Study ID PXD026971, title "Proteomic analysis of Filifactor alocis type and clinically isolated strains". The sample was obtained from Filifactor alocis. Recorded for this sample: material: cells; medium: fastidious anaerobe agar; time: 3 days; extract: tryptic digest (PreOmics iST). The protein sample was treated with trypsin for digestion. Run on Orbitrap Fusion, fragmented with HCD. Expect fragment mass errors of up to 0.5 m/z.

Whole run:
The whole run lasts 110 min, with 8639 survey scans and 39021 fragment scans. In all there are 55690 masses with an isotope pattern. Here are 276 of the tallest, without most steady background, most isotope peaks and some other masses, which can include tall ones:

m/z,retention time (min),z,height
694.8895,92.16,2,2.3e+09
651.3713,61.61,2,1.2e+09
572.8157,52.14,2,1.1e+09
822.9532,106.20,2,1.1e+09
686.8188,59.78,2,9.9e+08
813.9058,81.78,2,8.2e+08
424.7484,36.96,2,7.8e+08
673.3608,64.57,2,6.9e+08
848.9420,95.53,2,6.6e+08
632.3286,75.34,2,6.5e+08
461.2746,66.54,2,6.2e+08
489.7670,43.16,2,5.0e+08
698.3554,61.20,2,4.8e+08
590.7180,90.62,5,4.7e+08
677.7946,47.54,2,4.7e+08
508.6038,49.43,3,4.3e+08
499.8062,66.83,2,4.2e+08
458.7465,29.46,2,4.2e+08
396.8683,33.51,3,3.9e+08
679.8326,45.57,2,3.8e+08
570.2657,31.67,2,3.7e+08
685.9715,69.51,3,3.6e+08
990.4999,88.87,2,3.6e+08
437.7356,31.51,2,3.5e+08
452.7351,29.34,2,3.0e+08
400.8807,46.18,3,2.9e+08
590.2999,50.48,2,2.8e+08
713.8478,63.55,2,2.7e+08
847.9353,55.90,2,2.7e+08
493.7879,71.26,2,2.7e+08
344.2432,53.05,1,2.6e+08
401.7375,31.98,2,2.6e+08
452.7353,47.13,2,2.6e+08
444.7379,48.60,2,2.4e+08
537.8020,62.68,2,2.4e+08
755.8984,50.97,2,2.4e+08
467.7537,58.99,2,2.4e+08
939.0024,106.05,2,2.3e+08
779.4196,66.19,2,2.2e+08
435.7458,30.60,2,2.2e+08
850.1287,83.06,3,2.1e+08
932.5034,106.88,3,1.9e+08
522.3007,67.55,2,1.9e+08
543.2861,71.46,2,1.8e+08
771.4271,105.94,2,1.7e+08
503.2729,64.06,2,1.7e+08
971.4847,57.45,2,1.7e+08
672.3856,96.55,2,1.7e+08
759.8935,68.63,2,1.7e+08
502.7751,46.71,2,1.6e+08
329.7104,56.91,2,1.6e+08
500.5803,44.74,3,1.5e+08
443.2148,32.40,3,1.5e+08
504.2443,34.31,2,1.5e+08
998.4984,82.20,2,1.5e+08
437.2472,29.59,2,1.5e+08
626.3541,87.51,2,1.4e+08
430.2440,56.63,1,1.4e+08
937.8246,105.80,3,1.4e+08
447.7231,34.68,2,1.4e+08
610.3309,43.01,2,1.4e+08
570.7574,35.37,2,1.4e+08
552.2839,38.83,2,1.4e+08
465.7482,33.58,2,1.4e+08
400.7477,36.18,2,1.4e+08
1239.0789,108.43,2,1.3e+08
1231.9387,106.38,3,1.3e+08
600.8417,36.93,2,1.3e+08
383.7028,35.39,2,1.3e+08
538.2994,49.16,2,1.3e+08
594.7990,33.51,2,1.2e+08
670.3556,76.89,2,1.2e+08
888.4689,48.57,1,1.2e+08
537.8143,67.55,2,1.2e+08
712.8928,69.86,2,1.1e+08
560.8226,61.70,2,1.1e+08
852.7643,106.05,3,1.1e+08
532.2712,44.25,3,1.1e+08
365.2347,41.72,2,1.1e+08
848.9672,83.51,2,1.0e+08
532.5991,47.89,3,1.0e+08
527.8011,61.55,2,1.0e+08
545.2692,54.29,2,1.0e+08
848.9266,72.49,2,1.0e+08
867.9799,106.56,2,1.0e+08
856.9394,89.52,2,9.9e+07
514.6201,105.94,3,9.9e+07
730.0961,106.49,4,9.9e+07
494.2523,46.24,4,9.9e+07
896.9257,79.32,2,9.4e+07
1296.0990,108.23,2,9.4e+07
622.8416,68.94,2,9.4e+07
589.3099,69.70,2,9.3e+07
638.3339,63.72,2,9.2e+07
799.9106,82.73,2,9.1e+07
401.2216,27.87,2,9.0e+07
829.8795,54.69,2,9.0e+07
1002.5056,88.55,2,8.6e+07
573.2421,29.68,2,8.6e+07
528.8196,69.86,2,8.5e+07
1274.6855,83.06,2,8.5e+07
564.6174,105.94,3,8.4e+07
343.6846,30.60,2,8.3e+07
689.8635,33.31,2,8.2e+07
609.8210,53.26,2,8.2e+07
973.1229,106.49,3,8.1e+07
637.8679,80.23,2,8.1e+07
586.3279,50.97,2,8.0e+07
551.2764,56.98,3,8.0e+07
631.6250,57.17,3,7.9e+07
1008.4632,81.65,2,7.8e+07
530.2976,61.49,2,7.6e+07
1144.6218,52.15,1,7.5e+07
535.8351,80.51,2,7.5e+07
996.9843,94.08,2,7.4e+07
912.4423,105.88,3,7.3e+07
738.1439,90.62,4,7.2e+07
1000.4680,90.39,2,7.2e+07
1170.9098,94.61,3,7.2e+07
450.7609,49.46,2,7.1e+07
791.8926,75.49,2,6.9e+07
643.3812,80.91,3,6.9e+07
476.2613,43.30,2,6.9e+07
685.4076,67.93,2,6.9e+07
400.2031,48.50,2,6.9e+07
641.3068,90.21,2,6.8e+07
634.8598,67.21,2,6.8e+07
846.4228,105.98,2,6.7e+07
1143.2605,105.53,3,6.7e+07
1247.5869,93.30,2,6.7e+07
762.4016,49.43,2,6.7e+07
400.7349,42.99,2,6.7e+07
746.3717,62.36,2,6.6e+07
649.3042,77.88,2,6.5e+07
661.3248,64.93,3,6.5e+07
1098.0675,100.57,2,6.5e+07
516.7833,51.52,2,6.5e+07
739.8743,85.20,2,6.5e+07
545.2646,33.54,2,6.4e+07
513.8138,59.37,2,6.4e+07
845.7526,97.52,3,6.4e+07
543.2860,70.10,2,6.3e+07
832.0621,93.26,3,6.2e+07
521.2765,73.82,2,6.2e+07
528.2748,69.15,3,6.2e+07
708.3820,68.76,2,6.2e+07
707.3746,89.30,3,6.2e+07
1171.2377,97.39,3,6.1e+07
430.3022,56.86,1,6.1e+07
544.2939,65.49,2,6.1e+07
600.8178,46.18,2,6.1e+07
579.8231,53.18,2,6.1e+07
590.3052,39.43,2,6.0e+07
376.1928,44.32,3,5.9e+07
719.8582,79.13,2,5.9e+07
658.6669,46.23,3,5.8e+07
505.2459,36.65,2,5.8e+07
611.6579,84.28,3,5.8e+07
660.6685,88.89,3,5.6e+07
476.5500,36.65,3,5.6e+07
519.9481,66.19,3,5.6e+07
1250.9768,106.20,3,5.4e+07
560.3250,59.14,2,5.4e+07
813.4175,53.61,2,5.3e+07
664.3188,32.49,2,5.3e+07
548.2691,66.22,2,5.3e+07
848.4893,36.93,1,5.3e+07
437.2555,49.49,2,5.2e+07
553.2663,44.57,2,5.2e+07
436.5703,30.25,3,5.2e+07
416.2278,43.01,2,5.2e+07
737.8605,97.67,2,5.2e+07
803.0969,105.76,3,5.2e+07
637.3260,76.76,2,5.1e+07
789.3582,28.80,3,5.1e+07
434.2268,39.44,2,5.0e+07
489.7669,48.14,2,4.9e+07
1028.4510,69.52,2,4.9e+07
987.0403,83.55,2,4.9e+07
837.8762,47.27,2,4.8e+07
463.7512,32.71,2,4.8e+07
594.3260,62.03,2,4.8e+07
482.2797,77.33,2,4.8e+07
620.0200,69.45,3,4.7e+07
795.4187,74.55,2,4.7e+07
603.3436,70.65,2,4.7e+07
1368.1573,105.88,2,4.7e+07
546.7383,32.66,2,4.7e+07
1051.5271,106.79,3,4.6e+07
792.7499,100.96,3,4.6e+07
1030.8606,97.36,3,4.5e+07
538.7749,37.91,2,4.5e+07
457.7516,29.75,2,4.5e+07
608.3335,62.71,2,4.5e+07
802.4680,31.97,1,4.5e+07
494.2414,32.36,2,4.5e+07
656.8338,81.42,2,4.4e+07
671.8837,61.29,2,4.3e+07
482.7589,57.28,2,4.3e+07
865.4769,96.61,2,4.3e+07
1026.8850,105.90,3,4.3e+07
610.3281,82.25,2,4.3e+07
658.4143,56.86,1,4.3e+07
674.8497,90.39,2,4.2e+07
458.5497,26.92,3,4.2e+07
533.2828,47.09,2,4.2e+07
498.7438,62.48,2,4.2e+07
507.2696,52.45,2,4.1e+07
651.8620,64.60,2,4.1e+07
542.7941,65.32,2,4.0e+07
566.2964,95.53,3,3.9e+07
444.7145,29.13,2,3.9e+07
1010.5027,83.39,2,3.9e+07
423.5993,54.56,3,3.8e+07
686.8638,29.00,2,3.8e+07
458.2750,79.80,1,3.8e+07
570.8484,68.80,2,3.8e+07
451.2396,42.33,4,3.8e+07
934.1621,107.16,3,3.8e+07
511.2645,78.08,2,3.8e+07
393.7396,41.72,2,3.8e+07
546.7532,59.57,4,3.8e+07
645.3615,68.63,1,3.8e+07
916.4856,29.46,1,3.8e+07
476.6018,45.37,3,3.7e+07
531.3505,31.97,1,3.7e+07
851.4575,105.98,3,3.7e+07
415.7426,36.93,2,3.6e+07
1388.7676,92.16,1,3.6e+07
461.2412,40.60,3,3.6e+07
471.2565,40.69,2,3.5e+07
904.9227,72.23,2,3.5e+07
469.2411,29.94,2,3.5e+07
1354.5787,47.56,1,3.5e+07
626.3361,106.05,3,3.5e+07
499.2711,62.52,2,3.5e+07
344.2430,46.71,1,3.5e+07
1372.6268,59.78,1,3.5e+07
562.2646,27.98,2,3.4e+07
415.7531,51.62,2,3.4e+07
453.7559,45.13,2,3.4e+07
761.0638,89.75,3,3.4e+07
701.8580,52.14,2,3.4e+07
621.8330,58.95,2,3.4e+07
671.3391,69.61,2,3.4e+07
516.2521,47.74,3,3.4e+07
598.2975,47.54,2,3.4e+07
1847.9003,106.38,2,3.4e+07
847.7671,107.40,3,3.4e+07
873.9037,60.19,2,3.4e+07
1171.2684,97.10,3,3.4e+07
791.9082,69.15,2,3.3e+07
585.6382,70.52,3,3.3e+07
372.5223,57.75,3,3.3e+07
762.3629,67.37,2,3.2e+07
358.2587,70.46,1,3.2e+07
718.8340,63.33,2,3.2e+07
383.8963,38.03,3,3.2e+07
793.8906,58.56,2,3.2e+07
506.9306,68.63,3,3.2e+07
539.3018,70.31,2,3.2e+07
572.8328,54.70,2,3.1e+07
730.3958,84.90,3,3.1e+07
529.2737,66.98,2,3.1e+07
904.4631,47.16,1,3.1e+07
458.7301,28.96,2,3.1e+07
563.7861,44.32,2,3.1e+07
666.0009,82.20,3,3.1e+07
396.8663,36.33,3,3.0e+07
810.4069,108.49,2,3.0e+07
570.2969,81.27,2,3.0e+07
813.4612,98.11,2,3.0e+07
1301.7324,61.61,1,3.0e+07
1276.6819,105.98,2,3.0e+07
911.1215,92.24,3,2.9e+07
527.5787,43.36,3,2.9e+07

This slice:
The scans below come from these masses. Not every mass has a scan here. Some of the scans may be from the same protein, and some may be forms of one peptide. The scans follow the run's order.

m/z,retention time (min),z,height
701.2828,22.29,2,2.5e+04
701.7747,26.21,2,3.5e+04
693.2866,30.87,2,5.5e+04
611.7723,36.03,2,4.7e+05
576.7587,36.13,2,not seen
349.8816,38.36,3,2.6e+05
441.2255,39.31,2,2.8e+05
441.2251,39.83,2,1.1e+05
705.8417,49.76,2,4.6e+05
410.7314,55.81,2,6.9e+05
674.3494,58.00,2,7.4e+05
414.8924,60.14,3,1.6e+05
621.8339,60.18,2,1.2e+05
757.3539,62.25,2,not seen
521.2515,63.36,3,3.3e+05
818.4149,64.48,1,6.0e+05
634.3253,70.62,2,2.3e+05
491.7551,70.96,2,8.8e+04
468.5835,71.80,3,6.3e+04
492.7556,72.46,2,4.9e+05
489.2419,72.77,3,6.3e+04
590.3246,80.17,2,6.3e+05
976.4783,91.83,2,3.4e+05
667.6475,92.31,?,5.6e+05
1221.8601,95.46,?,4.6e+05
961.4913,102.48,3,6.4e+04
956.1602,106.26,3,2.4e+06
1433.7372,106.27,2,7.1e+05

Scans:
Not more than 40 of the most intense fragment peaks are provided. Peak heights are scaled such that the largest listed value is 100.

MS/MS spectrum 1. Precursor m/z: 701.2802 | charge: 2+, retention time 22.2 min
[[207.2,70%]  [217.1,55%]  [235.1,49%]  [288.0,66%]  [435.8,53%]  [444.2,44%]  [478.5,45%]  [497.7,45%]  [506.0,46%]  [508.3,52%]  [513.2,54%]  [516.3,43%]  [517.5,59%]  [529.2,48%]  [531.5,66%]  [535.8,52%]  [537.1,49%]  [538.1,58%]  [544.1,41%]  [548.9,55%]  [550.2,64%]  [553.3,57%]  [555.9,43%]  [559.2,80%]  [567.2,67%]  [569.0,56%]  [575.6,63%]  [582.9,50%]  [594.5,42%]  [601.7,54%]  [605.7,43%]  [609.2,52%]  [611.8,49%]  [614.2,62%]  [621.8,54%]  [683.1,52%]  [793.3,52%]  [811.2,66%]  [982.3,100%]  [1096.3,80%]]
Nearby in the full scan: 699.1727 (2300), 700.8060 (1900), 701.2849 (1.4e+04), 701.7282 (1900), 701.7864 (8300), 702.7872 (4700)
Marked peaks: 609.2 y5, 811.2 y7 +SD, 982.3 y9 +GN, 1096.3 y10 +N, 548.9 y10 2+, 235.1 b2 +FS, 793.3 b8, 217.1 b2-H2O, 288.0 b3-H2O, 207.2 a2
Potential peptides:
  FSANGNSDGEM[Oxidation]EK (confidence 0.90)
From: GTP diphosphokinase (HMPREF0389_00469, D6GSB2)

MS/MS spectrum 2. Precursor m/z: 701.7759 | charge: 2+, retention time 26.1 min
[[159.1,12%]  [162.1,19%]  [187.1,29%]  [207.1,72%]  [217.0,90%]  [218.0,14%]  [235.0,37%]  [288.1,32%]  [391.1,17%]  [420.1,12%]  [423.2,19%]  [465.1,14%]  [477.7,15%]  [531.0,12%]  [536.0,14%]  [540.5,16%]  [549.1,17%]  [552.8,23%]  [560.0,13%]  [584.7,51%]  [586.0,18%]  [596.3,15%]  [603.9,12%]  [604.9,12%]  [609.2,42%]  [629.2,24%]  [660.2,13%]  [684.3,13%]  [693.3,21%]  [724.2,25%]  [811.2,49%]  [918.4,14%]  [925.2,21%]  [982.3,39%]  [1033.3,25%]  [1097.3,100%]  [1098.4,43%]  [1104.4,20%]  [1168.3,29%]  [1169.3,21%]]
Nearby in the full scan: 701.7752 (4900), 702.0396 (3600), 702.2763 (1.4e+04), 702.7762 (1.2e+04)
Relative to scan 1, this peptide measures about 0.99 Da heavier. The peaks in common include that scan's b2, y5, y7, y9 and y10 2+.
Marked peaks: 423.2 y3 +M[Oxidation]EK, 609.2 y5 +GE, 724.2 y6 +D, 811.2 y7 +S, 925.2 y8 +N, 982.3 y9 +G, 1097.3 y10 +N[Deamidated], 549.1 y10 2+, 1168.3 y11 +A, 584.7 y11 2+, 235.0 b2 +FS, 217.0 b2-H2O, 288.1 b3-H2O, 207.1 a2, 1098.4 y10 13C, 1169.3 y11 13C
Potential peptides:
  FSAN[Deamidated]GNSDGEM[Oxidation]EK (confidence 0.98)
From: GTP diphosphokinase (HMPREF0389_00469, D6GSB2)

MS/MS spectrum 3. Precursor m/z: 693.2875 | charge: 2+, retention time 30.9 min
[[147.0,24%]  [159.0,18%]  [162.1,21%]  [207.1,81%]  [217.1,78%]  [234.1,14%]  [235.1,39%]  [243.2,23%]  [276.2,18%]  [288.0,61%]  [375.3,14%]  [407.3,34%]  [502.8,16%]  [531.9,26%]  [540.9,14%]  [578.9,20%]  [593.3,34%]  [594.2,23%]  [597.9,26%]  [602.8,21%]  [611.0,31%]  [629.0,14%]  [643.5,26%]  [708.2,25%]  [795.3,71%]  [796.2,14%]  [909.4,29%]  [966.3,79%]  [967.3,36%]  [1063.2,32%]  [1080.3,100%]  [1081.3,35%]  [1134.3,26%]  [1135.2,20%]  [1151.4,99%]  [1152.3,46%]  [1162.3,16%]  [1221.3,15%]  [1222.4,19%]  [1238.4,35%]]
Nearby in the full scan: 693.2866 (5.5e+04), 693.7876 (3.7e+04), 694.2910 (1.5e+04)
Compared with scan 1, the neutral mass is about 15.99 Da lighter. Shared peaks include that scan's b2. Shifted by that mass, divided by the ion's charge: scan 1's y5 to 593.3, y7 to 795.3, y9 to 966.3, y10 to 1080.3, y10 2+ to 540.9.
Marked peaks: 147.0 y1 +K, 276.2 y2 +E, 407.3 y3 +M, 593.3 y5 +GE, 708.2 y6 +D, 795.3 y7 +S, 909.4 y8 +N, 966.3 y9 +G, 1080.3 y10 +N, 540.9 y10 2+, 1151.4 y11 +A, 1238.4 y12 +S, 235.1 b2 +FS, 531.9 y10-H2O 2+, 1134.3 y11-NH3, 217.1 b2-H2O, 288.0 b3-H2O, 1222.4 b12-NH3, 207.1 a2, 1221.3 b12-H2O or y12-NH3, 796.2 y7 13C, 967.3 y9 13C, 1081.3 y10 13C, 1135.2 y11-NH3 13C, 1152.3 y11 13C
Potential peptides:
  FSANGNSDGEMEK (confidence 0.99)
From: GTP diphosphokinase (HMPREF0389_00469, D6GSB2)

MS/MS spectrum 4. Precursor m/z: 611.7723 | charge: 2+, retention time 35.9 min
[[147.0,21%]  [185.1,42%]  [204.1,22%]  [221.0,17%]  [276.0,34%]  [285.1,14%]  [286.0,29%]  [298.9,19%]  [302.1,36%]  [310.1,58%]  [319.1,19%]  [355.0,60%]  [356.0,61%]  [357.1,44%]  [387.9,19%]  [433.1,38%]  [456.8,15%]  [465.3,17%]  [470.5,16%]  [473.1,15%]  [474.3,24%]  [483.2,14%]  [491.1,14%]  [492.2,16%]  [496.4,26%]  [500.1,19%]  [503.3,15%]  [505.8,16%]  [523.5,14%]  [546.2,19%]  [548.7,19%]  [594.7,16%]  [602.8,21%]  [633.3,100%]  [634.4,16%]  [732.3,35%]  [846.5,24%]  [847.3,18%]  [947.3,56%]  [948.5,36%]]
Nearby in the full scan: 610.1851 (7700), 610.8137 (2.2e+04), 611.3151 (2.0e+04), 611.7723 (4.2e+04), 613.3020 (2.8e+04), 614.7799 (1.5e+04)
Marked peaks: 147.0 y1 +K, 204.1 y2 +G, 319.1 y3 +D, 433.1 y4 +N, 546.2 y5 +L, 633.3 y6 +S, 732.3 y7 +V, 846.5 y8 +N, 947.3 y9 +T, 474.3 y9 2+, 276.0 b2 +DC[Carbamidomethyl], 491.1 b4 +TN, 302.1 y3-NH3, 465.3 y9-H2O 2+, 473.1 b4-H2O, 602.8 precursor-H2O 2+, 634.4 y6 13C, 948.5 y9 13C
Potential peptides:
  DC[Carbamidomethyl]TNVSLNDGK (confidence 0.99)
From: GTP diphosphokinase (HMPREF0389_00469, D6GSB2)

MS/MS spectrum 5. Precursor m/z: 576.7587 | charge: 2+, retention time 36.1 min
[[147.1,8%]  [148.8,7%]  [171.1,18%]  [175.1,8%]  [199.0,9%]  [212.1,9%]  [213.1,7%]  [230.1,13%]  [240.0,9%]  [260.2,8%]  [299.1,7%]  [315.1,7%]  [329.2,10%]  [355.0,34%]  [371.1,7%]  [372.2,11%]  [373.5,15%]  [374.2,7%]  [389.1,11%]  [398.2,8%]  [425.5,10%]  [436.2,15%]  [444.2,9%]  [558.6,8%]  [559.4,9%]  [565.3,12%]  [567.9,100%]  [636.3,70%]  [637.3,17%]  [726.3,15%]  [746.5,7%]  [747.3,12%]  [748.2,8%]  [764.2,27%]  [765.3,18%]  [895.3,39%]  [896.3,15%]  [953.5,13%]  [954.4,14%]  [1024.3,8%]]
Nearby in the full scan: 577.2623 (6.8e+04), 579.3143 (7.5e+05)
Marked peaks: 175.1 y1 +R, 436.2 y3 +NF, 565.3 y4 +E, 636.3 y5 +A, 764.2 y6 +Q, 895.3 y7 +M, 389.1 b3 +QEM, 746.5 y6-H2O, 747.3 y6-NH3, 240.0 b2-H2O, 371.1 b3-H2O, 372.2 b3-NH3, 230.1 a2, 567.9 precursor-H2O 2+, 637.3 y5 13C, 896.3 y7 13C
Potential peptides:
  QEMQAENFR (confidence 0.99)
From: GTP diphosphokinase (HMPREF0389_00469, D6GSB2)

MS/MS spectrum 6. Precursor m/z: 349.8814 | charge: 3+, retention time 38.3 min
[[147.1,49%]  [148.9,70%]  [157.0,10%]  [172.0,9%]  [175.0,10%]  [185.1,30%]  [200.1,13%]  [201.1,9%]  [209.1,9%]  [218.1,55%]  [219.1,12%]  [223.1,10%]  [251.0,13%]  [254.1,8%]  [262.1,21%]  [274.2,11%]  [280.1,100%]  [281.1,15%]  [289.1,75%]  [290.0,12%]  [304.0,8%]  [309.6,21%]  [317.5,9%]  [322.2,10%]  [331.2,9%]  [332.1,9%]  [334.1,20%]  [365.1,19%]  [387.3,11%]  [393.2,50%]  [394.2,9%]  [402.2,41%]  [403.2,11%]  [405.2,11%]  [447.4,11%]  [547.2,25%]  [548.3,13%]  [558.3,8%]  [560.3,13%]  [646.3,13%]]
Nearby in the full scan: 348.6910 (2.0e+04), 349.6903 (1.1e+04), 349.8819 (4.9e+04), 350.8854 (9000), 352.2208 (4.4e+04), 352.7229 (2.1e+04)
Marked peaks: 147.1 y1 +K, 218.1 y2 +A, 289.1 y3 +A, 402.2 y4 +I, 251.0 y5 2+ +V, 558.3 y6 +G, 280.1 b3 +AAH, 393.2 b4 +L, 547.2 b6 +PG, 274.2 b6 2+, 646.3 b7 +V, 200.1 y2-H2O, 394.2 b4 13C, 403.2 y4 13C
Potential peptides:
  AAHLPGVIAAK (confidence 0.99)
From: N5-carboxyaminoimidazole ribonucleotide mutase (purE, D6GSE1)

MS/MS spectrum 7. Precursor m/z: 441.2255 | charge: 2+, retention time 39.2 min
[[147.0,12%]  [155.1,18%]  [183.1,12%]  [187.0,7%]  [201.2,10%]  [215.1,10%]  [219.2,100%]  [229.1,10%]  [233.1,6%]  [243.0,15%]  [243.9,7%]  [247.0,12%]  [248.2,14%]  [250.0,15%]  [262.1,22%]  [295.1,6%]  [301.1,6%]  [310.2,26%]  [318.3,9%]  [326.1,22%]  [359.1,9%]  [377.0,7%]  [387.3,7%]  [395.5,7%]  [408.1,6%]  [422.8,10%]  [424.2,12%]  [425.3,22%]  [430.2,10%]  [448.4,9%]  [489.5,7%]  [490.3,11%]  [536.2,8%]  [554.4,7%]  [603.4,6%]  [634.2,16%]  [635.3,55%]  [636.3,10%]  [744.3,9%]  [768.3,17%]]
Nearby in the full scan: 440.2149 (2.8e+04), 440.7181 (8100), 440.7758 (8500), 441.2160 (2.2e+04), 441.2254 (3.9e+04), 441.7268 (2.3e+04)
Marked peaks: 147.0 y1 +K, 310.2 y2 +Y, 425.3 y3 +D, 635.3 y5 +PI, 318.3 y5 2+, 247.0 b2 +M[Oxidation]V, 408.1 y3-NH3, 229.1 b2-H2O, 326.1 b3-H2O, 554.4 b5-H2O, 219.2 a2, 636.3 y5 13C
Potential peptides:
  M[Oxidation]VPIDYK (confidence 0.99)
From: GTP diphosphokinase (HMPREF0389_00469, D6GSB2)

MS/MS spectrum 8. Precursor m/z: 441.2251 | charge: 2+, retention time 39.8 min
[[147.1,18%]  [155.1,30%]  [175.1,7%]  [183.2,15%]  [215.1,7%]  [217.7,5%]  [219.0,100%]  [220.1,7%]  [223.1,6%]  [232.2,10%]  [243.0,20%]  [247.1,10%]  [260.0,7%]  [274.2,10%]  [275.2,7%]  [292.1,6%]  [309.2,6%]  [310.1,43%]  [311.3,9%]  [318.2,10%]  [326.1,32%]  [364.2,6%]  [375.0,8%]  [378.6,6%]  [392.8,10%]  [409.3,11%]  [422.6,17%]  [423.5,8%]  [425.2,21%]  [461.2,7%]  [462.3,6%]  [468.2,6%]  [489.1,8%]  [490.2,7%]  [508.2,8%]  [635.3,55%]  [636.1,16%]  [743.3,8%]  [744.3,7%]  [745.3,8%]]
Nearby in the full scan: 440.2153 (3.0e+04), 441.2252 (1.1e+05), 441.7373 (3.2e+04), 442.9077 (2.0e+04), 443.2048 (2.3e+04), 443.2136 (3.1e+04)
The same precursor as scan 7. The peaks in common include scan 7's b2, y1, y2, y3, y5 and y5 2+.
Marked peaks: 147.1 y1 +K, 310.1 y2 +Y, 425.2 y3 +D, 635.3 y5 +PI, 318.2 y5 2+, 247.1 b2 +M[Oxidation]V, 292.1 y2-H2O, 309.2 y5-H2O 2+, 326.1 b3-H2O, 219.0 a2, 636.1 y5 13C
Potential peptides:
  M[Oxidation]VPIDYK (confidence 0.95)
From: GTP diphosphokinase (HMPREF0389_00469, D6GSB2)

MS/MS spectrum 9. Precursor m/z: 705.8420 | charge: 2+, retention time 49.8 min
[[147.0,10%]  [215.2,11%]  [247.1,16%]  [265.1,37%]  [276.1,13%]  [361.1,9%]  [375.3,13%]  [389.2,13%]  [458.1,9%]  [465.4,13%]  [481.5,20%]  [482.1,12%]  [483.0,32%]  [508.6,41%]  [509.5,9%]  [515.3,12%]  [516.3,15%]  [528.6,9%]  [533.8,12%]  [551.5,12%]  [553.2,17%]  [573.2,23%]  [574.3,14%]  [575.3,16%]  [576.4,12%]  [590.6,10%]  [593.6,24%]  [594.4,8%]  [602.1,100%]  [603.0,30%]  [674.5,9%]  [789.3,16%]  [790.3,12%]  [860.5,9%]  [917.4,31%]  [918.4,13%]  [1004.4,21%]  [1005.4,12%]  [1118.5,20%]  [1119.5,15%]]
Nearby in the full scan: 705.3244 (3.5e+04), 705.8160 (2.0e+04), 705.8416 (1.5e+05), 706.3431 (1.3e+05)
Marked peaks: 147.0 y1 +K, 276.1 y2 +E, 375.3 y3 +V, 575.3 y5 +SI, 789.3 y7 +DV, 860.5 y8 +A, 917.4 y9 +G, 1004.4 y10 +S, 1118.5 y11 +N, 389.2 b3-H2O, 265.1 a2, 918.4 y9 13C, 1005.4 y10 13C, 1119.5 y11 13C
Potential peptides:
  EYNSGADVSIVEK (confidence 0.99)
From: GTP diphosphokinase (HMPREF0389_00469, D6GSB2)

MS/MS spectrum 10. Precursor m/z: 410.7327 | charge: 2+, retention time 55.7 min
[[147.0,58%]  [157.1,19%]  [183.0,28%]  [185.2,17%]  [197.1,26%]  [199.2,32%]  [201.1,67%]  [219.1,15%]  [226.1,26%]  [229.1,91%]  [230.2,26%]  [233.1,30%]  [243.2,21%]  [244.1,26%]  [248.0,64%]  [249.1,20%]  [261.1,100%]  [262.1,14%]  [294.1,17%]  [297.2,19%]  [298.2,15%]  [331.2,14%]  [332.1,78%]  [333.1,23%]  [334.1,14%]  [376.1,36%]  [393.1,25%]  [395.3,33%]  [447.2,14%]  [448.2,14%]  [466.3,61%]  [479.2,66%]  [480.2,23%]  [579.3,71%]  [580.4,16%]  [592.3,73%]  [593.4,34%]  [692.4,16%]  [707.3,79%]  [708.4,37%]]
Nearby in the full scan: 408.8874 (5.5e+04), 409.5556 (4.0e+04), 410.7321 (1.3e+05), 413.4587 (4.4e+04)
Marked peaks: 147.0 y1 +K, 261.1 y2 +N, 332.1 y3 +A, 479.2 y4 +F, 592.3 y5 +L, 707.3 y6 +D, 229.1 b2 +ID, 243.2 y2-H2O, 244.1 y2-NH3, 201.1 a2, 480.2 y4 13C, 593.4 y5 13C, 708.4 y6 13C
Potential peptides:
  IDLFANK (confidence 0.99)
From: GTP diphosphokinase (HMPREF0389_00469, D6GSB2)

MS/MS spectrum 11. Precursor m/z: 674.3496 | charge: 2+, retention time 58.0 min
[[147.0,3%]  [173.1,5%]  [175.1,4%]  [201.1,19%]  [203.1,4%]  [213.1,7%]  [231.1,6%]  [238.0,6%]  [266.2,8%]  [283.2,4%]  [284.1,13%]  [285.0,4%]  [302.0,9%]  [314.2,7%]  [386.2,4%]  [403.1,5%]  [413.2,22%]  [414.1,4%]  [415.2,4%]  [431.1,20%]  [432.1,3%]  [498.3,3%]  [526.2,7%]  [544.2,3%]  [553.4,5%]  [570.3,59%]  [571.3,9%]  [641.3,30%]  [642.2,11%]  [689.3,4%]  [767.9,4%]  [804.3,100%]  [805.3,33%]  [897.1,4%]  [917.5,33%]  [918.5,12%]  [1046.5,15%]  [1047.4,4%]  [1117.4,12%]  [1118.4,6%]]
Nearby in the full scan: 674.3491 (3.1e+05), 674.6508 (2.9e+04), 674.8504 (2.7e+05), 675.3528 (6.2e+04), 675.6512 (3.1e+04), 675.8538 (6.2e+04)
Marked peaks: 175.1 y1 +R, 570.3 y5, 641.3 y6 +A, 804.3 y7 +Y, 917.5 y8 +I, 1046.5 y9 +E, 1117.4 y10 +A, 231.1 b2 +ET, 302.0 b3 +A, 431.1 b4 +E, 544.2 b5 +I, 213.1 b2-H2O, 284.1 b3-H2O, 413.2 b4-H2O, 526.2 b5-H2O, 689.3 b6-H2O, 203.1 a2, 432.1 b4 13C, 571.3 y5 13C, 642.2 y6 13C, 805.3 y7 13C, 918.5 y8 13C, 1047.4 y9 13C, 1118.4 y10 13C
Potential peptides:
  ETAEIYAPIANR (confidence 0.99)
From: GTP diphosphokinase (HMPREF0389_00469, D6GSB2)

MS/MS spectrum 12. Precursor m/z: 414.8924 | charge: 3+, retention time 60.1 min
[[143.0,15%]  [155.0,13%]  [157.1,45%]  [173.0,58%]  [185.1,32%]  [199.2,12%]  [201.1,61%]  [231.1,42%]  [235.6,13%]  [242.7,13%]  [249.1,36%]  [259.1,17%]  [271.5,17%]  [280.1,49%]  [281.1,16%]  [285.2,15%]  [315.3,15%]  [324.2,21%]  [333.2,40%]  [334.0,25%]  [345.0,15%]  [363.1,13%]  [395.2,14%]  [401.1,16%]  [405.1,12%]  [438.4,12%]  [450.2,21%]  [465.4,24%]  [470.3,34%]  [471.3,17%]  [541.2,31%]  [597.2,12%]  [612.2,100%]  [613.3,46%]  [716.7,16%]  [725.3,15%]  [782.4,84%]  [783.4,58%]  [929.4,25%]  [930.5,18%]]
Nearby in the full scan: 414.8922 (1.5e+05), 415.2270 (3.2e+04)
Marked peaks: 333.2 y2 +WK, 470.3 y3 +H, 235.6 y3 2+, 541.2 y4 +A, 612.2 y5 +A, 725.3 y6 +I, 363.1 y6 2+, 242.7 y6 3+, 782.4 y7 +G, 929.4 y8 +F, 465.4 y8 2+, 185.1 b2 +IA, 157.1 a2, 613.3 y5 13C, 930.5 y8 13C
Potential peptides:
  IAEFGIAAHWK (confidence 0.99)
From: GTP diphosphokinase (HMPREF0389_00469, D6GSB2)

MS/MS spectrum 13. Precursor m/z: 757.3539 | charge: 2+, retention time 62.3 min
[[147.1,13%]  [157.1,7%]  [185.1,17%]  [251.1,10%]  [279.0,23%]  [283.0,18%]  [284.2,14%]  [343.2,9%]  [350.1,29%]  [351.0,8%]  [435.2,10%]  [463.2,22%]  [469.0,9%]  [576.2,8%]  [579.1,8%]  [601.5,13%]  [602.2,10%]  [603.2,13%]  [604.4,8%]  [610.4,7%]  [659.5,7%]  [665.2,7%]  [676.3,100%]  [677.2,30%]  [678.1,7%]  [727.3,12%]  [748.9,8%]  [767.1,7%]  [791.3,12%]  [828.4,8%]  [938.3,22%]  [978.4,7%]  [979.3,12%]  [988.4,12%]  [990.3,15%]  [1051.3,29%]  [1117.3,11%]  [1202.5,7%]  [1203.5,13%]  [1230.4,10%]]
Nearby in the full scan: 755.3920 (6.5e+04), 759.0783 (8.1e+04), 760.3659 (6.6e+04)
Marked peaks: 579.1 y5, 676.3 y6 +P, 791.3 y7 +D, 938.3 y8 +M[Oxidation], 1051.3 y9 +I, 279.0 b2 +YD, 350.1 b3 +A, 463.2 b4 +I, 576.2 b5 +I, 157.1 y1-H2O, 251.1 a2, 435.2 a4, 351.0 b3 13C, 677.2 y6 13C
Potential peptides:
  YDAIIM[Oxidation]DPPSYGR (confidence 0.99)
From: S-adenosylmethionine-dependent methyltransferase domain-containing protein (HMPREF0389_00370, D6GS14)

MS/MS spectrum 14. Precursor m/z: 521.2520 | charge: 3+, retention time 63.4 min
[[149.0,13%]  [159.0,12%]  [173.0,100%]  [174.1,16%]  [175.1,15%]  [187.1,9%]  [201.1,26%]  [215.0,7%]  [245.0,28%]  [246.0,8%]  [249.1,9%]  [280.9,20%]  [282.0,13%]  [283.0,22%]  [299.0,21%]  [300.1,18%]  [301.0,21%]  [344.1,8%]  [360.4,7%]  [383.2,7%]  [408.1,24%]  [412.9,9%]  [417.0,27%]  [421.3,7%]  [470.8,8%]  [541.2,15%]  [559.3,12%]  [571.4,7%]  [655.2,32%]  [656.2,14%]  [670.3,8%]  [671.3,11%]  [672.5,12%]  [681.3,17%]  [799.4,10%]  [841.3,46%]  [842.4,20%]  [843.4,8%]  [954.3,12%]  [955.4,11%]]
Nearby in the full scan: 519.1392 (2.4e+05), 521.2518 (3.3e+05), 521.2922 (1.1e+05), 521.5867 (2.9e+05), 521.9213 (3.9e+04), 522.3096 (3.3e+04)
Marked peaks: 383.2 y3 +HAR, 541.2 y5 +SA, 655.2 y6 +N, 841.3 y7 +W, 421.3 y7 2+, 954.3 y8 +L, 559.3 y9 2+ +Y, 681.3 y11 2+ +DE, 201.1 b2 +SI, 173.0 a2, 159.0 imm. W, 656.2 y6 13C, 842.4 y7 13C
Potential peptides:
  SIDEYLWNSAHAR (confidence 0.99)
From: S-adenosylmethionine-dependent methyltransferase domain-containing protein (HMPREF0389_00370, D6GS14)

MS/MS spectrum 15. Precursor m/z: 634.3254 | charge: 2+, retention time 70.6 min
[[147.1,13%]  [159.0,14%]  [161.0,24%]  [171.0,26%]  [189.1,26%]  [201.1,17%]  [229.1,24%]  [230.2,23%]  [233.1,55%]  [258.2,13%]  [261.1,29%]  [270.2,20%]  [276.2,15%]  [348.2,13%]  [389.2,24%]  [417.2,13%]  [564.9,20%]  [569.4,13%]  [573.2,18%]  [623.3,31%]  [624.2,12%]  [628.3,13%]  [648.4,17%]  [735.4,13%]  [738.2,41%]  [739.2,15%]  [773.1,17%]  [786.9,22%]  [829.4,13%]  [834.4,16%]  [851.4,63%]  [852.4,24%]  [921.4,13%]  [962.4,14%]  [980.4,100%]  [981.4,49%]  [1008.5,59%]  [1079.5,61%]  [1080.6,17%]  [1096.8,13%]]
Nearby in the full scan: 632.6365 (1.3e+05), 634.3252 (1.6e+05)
Marked peaks: 147.1 y1 +K, 276.2 y2 +E, 389.2 y3 +I, 623.3 y5 +SF, 738.2 y6 +D, 851.4 y7 +L, 980.4 y8 +E, 1079.5 y9 +V, 189.1 b2 +TS, 417.2 b4 +VE, 258.2 y2-H2O, 834.4 y7-NH3, 171.0 b2-H2O, 270.2 b3-H2O, 161.0 a2, 624.2 y5 13C, 739.2 y6 13C, 852.4 y7 13C, 981.4 y8 13C, 1080.6 y9 13C
Potential peptides:
  TSVELDSFIEK (confidence 0.99)
From: N5-carboxyaminoimidazole ribonucleotide mutase (purE, D6GSE1)

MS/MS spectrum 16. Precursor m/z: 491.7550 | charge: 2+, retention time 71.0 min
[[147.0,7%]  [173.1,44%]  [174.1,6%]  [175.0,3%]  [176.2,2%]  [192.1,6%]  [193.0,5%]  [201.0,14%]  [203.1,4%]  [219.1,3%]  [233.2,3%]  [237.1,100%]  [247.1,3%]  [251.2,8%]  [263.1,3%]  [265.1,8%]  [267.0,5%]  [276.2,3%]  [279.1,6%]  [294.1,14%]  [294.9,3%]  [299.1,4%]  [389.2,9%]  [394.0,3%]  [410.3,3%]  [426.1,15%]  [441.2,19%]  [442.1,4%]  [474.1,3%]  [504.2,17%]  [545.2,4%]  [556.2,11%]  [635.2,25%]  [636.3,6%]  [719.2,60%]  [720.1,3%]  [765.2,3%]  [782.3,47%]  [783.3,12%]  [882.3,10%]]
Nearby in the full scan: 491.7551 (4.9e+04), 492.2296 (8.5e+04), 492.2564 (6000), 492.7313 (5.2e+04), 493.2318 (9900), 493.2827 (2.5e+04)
Marked peaks: 175.0 y1 +R, 276.2 y2 +T, 389.2 y3 +I, 504.2 y4 +D, 635.2 y5 +M, 782.3 y6 +F, 201.0 b2 +SL, 765.2 y6-NH3, 173.1 a2, 636.3 y5 13C, 783.3 y6 13C
Potential peptides:
  SLFMDITR (confidence 0.99)
From: GTP diphosphokinase (HMPREF0389_00469, D6GSB2)

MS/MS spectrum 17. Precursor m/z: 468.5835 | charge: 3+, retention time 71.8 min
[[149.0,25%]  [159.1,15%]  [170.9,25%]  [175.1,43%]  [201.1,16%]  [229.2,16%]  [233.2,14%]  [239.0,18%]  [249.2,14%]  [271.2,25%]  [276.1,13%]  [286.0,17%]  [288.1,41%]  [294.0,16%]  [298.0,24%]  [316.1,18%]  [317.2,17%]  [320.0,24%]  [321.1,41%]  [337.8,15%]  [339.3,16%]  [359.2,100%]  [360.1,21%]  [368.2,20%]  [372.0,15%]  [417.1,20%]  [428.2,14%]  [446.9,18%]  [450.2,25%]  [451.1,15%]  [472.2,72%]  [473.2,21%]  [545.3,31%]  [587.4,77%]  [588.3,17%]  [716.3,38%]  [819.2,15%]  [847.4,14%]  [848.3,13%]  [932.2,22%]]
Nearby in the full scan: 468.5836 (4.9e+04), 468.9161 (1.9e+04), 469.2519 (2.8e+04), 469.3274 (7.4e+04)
Marked peaks: 175.1 y1 +R, 288.1 y2 +L, 359.2 y3 +A, 472.2 y4 +L, 587.4 y5 +D, 294.0 y5 2+, 716.3 y6 +E, 847.4 y7 +M, 428.2 b3 +IKW, 932.2 b7, 271.2 y2-NH3, 159.1 imm. W, 360.1 y3 13C, 473.2 y4 13C, 588.3 y5 13C
Potential peptides:
  IKWEMEDLALR (confidence 0.99)
From: GTP diphosphokinase (HMPREF0389_00469, D6GSB2)

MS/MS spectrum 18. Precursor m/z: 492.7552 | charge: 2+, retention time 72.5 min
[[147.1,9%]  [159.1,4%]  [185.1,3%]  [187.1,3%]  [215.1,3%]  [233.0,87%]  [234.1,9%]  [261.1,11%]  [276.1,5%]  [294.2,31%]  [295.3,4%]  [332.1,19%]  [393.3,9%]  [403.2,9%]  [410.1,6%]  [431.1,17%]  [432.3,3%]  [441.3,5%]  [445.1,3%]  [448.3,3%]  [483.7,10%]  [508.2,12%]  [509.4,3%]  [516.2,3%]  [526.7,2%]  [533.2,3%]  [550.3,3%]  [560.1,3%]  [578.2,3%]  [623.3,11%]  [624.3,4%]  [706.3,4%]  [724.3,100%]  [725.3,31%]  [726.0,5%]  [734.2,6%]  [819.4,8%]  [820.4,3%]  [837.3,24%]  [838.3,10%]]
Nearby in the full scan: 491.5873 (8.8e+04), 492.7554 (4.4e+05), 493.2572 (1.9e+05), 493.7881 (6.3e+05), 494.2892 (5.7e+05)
Marked peaks: 147.1 y1 +K, 294.2 y2 +F, 393.3 y3 +V, 508.2 y4 +D, 623.3 y5 +D, 724.3 y6 +T, 837.3 y7 +L, 261.1 b2 +FL, 276.1 y2-H2O, 706.3 y6-H2O, 819.4 y7-H2O, 233.0 a2, 483.7 precursor-H2O 2+, 509.4 y4 13C, 624.3 y5 13C, 725.3 y6 13C
Potential peptides:
  FLTDDVFK (confidence 0.99)
From: S-adenosylmethionine-dependent methyltransferase domain-containing protein (HMPREF0389_00370, D6GS14)

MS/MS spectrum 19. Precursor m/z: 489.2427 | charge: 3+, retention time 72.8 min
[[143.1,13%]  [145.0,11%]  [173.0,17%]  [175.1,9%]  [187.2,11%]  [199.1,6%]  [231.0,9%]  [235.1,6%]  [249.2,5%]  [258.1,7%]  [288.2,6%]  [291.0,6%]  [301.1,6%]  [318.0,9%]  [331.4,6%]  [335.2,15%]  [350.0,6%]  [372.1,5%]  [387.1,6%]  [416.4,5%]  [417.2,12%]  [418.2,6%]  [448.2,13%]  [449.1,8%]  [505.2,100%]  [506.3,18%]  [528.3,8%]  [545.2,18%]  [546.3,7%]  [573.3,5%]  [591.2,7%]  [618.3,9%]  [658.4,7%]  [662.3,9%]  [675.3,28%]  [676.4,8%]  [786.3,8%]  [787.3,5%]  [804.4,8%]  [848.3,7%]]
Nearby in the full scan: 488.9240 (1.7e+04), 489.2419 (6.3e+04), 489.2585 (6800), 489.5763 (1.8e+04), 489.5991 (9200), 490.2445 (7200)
Marked peaks: no assignments
Potential peptides: not identified

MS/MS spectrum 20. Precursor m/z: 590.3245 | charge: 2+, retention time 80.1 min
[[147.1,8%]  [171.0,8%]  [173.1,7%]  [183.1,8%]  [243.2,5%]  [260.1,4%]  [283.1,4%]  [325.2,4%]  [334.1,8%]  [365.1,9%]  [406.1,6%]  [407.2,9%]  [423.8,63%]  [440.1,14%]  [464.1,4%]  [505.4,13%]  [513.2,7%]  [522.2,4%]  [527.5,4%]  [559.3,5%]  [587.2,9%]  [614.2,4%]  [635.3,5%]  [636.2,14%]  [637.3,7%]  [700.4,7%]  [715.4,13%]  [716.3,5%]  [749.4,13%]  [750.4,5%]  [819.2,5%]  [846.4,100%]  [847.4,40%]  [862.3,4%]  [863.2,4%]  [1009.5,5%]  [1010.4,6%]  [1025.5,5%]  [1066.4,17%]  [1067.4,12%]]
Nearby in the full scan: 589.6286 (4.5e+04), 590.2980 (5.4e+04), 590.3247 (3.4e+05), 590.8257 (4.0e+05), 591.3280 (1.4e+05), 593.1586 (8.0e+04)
Marked peaks: 147.1 y1 +K, 260.1 y2 +L, 407.2 y3 +F, 522.2 y4 +D, 636.2 y5 +N, 749.4 y6 +I, 846.4 y7 +P, 423.8 y7 2+, 1009.5 y8 +Y, 505.4 y8 2+, 1066.4 y9 +G, 171.0 b2 +LG, 334.1 b3 +Y, 243.2 y2-NH3, 637.3 y5 13C, 750.4 y6 13C, 847.4 y7 13C, 1067.4 y9 13C
Potential peptides:
  LGYPINDFLK (confidence 0.99)
From: GTP diphosphokinase (HMPREF0389_00469, D6GSB2)

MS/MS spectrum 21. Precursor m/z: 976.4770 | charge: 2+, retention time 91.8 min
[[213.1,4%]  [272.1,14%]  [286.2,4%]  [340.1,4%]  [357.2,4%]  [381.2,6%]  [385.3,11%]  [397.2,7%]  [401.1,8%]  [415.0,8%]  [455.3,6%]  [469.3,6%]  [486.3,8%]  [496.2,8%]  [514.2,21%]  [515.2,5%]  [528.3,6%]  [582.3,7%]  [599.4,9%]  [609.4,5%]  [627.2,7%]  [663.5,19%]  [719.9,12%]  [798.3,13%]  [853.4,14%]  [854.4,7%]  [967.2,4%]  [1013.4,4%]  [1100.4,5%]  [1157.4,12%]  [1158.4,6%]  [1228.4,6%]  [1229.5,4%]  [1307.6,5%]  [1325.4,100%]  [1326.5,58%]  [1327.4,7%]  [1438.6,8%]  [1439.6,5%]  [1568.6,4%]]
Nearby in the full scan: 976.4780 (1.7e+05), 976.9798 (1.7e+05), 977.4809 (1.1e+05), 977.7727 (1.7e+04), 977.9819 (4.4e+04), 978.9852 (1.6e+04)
Marked peaks: 381.2 y3 +AYK, 528.3 y4 +F, 853.4 y7 +PLD, 1013.4 y8 +C[Carbamidomethyl], 1100.4 y9 +S, 1157.4 y10 +G, 1228.4 y11 +A, 1325.4 y12 +P, 663.5 y12 2+, 1438.6 y13 +L, 719.9 y13 2+, 272.1 b3 +GDV, 385.3 b4 +L, 514.2 b5 +E, 627.2 b6 +L, 1307.6 y12-H2O, 496.2 b5-H2O, 609.4 b6-H2O, 357.2 a4, 486.3 a5, 599.4 a6, 515.2 b5 13C, 854.4 y7 13C, 1158.4 y10 13C, 1229.5 y11 13C, 1326.5 y12 13C, 1439.6 y13 13C
Potential peptides:
  GDVLELPAGSC[Carbamidomethyl]PLDFAYK (confidence 0.99)
From: GTP diphosphokinase (HMPREF0389_00469, D6GSB2)

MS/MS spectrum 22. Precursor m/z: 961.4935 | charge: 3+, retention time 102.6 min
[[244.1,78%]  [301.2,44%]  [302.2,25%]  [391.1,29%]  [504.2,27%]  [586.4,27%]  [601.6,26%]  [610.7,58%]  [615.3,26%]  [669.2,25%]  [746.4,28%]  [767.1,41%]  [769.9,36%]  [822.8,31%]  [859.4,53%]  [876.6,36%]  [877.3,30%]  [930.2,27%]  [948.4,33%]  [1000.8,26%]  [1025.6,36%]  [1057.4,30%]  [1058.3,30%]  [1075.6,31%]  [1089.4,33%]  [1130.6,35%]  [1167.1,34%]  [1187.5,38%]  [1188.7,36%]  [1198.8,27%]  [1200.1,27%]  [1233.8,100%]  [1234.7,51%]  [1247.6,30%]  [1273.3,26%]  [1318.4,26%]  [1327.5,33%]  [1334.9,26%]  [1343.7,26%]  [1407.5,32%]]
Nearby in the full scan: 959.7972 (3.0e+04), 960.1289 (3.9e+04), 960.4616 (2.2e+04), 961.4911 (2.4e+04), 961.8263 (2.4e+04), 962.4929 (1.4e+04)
Marked peaks: 244.1 y2 +PK, 391.1 y3 +M[Oxidation], 504.2 y4 +I, 746.4 y6 +NQ, 859.4 y7 +I, 1130.6 y10 +GIT, 1187.5 y11 +G, 1407.5 y13 +GY, 1198.8 y22 2+, 1334.9 y25 2+ +TNG, 1057.4 b10, 767.1 b15 2+, 615.3 y5-NH3
Potential peptides:
  TLTNGNVEDLYAALGYGGITINQIM[Oxidation]PK (confidence 0.90)
From: GTP diphosphokinase (HMPREF0389_00469, D6GSB2)

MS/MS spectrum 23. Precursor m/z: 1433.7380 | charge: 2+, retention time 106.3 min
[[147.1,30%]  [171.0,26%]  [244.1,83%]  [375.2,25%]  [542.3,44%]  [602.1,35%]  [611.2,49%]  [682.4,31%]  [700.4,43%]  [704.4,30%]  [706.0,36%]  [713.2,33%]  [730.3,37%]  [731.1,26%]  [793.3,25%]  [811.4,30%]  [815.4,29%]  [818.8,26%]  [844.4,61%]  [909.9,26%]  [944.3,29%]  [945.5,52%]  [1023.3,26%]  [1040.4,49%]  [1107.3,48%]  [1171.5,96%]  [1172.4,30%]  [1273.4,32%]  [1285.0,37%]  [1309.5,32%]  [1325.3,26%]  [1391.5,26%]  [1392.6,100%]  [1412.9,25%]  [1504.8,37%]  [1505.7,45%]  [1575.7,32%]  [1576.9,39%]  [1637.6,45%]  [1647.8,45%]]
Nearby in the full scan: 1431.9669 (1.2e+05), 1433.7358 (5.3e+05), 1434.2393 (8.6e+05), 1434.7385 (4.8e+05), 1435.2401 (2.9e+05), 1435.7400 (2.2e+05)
Compared with scan 22, the neutral mass is about 16.00 Da lighter. Shared peaks include that scan's y2. Moved by the same mass: scan 22's y3 to 375.2, y6 to 730.3, y11 to 1171.5, y13 to 1391.5.
Marked peaks: 147.1 y1 +K, 244.1 y2 +P, 375.2 y3 +M, 730.3 y6 +NQI, 1171.5 y11, 1391.5 y13 +GY, 1504.8 y14 +L, 1575.7 y15 +A, 700.4 b7, 944.3 b9 +ED, 1040.4 b10-NH3, 1273.4 b12-H2O, 815.4 y16-H2O 2+ or y16-NH3 2+, 1172.4 y11 13C, 1576.9 y15 13C
Potential peptides:
  TLTNGNVEDLYAALGYGGITINQIMPK (confidence 0.90)
From: GTP diphosphokinase (HMPREF0389_00469, D6GSB2)

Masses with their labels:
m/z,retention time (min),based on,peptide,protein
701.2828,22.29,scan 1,FSANGNSDGEM[Oxidation]EK,GTP diphosphokinase (D6GSB2)
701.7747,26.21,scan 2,FSAN[Deamidated]GNSDGEM[Oxidation]EK,GTP diphosphokinase (D6GSB2)
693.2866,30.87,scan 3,FSANGNSDGEMEK,GTP diphosphokinase (D6GSB2)
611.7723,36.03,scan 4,DC[Carbamidomethyl]TNVSLNDGK,GTP diphosphokinase (D6GSB2)
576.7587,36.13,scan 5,QEMQAENFR,GTP diphosphokinase (D6GSB2)
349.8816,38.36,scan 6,AAHLPGVIAAK,purE
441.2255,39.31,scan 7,M[Oxidation]VPIDYK,GTP diphosphokinase (D6GSB2)
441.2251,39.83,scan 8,M[Oxidation]VPIDYK,GTP diphosphokinase (D6GSB2)
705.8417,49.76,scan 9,EYNSGADVSIVEK,GTP diphosphokinase (D6GSB2)
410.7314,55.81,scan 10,IDLFANK,GTP diphosphokinase (D6GSB2)
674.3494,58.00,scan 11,ETAEIYAPIANR,GTP diphosphokinase (D6GSB2)
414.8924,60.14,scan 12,IAEFGIAAHWK,GTP diphosphokinase (D6GSB2)
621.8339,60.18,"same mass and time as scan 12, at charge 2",IAEFGIAAHWK,GTP diphosphokinase (D6GSB2)
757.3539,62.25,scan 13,YDAIIM[Oxidation]DPPSYGR,S-adenosylmethionine-dependent methyltransferase domain-containing protein (D6GS14)
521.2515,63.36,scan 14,SIDEYLWNSAHAR,S-adenosylmethionine-dependent methyltransferase domain-containing protein (D6GS14)
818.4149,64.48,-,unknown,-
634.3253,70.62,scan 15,TSVELDSFIEK,purE
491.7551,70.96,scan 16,SLFMDITR,GTP diphosphokinase (D6GSB2)
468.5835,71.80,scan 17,IKWEMEDLALR,GTP diphosphokinase (D6GSB2)
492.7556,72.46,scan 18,FLTDDVFK,S-adenosylmethionine-dependent methyltransferase domain-containing protein (D6GS14)
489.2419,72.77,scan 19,unknown,-
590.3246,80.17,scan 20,LGYPINDFLK,GTP diphosphokinase (D6GSB2)
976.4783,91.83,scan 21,GDVLELPAGSC[Carbamidomethyl]PLDFAYK,GTP diphosphokinase (D6GSB2)
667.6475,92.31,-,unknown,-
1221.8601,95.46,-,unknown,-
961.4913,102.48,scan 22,TLTNGNVEDLYAALGYGGITINQIM[Oxidation]PK,GTP diphosphokinase (D6GSB2)
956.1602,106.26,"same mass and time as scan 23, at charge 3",TLTNGNVEDLYAALGYGGITINQIMPK,GTP diphosphokinase (D6GSB2)
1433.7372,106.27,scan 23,TLTNGNVEDLYAALGYGGITINQIMPK,GTP diphosphokinase (D6GSB2)

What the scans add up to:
- Scans 1, 2, 3, 4, 5, 7, 8, 9, 10, 11, 12, 16, 17, 20, 21, 22 and 23: 13 peptides of GTP diphosphokinase (HMPREF0389_00469, D6GSB2). These scans cover residues 11-23, 110-118, 159-170, 176-186, 328-338, 343-355, 382-388, 396-413, 431-437, 499-508, 518-544, 626-636 and 669-676 of its 733 residues.
- Scans 6 and 15: 2 peptides of N5-carboxyaminoimidazole ribonucleotide mutase (purE, D6GSE1). These scans cover residues 40-50 and 65-75 of its 161 residues.
- Scans 13, 14 and 18: 3 peptides of S-adenosylmethionine-dependent methyltransferase domain-containing protein (HMPREF0389_00370, D6GS14). These scans cover residues 41-53, 170-177 and 189-201 of its 286 residues.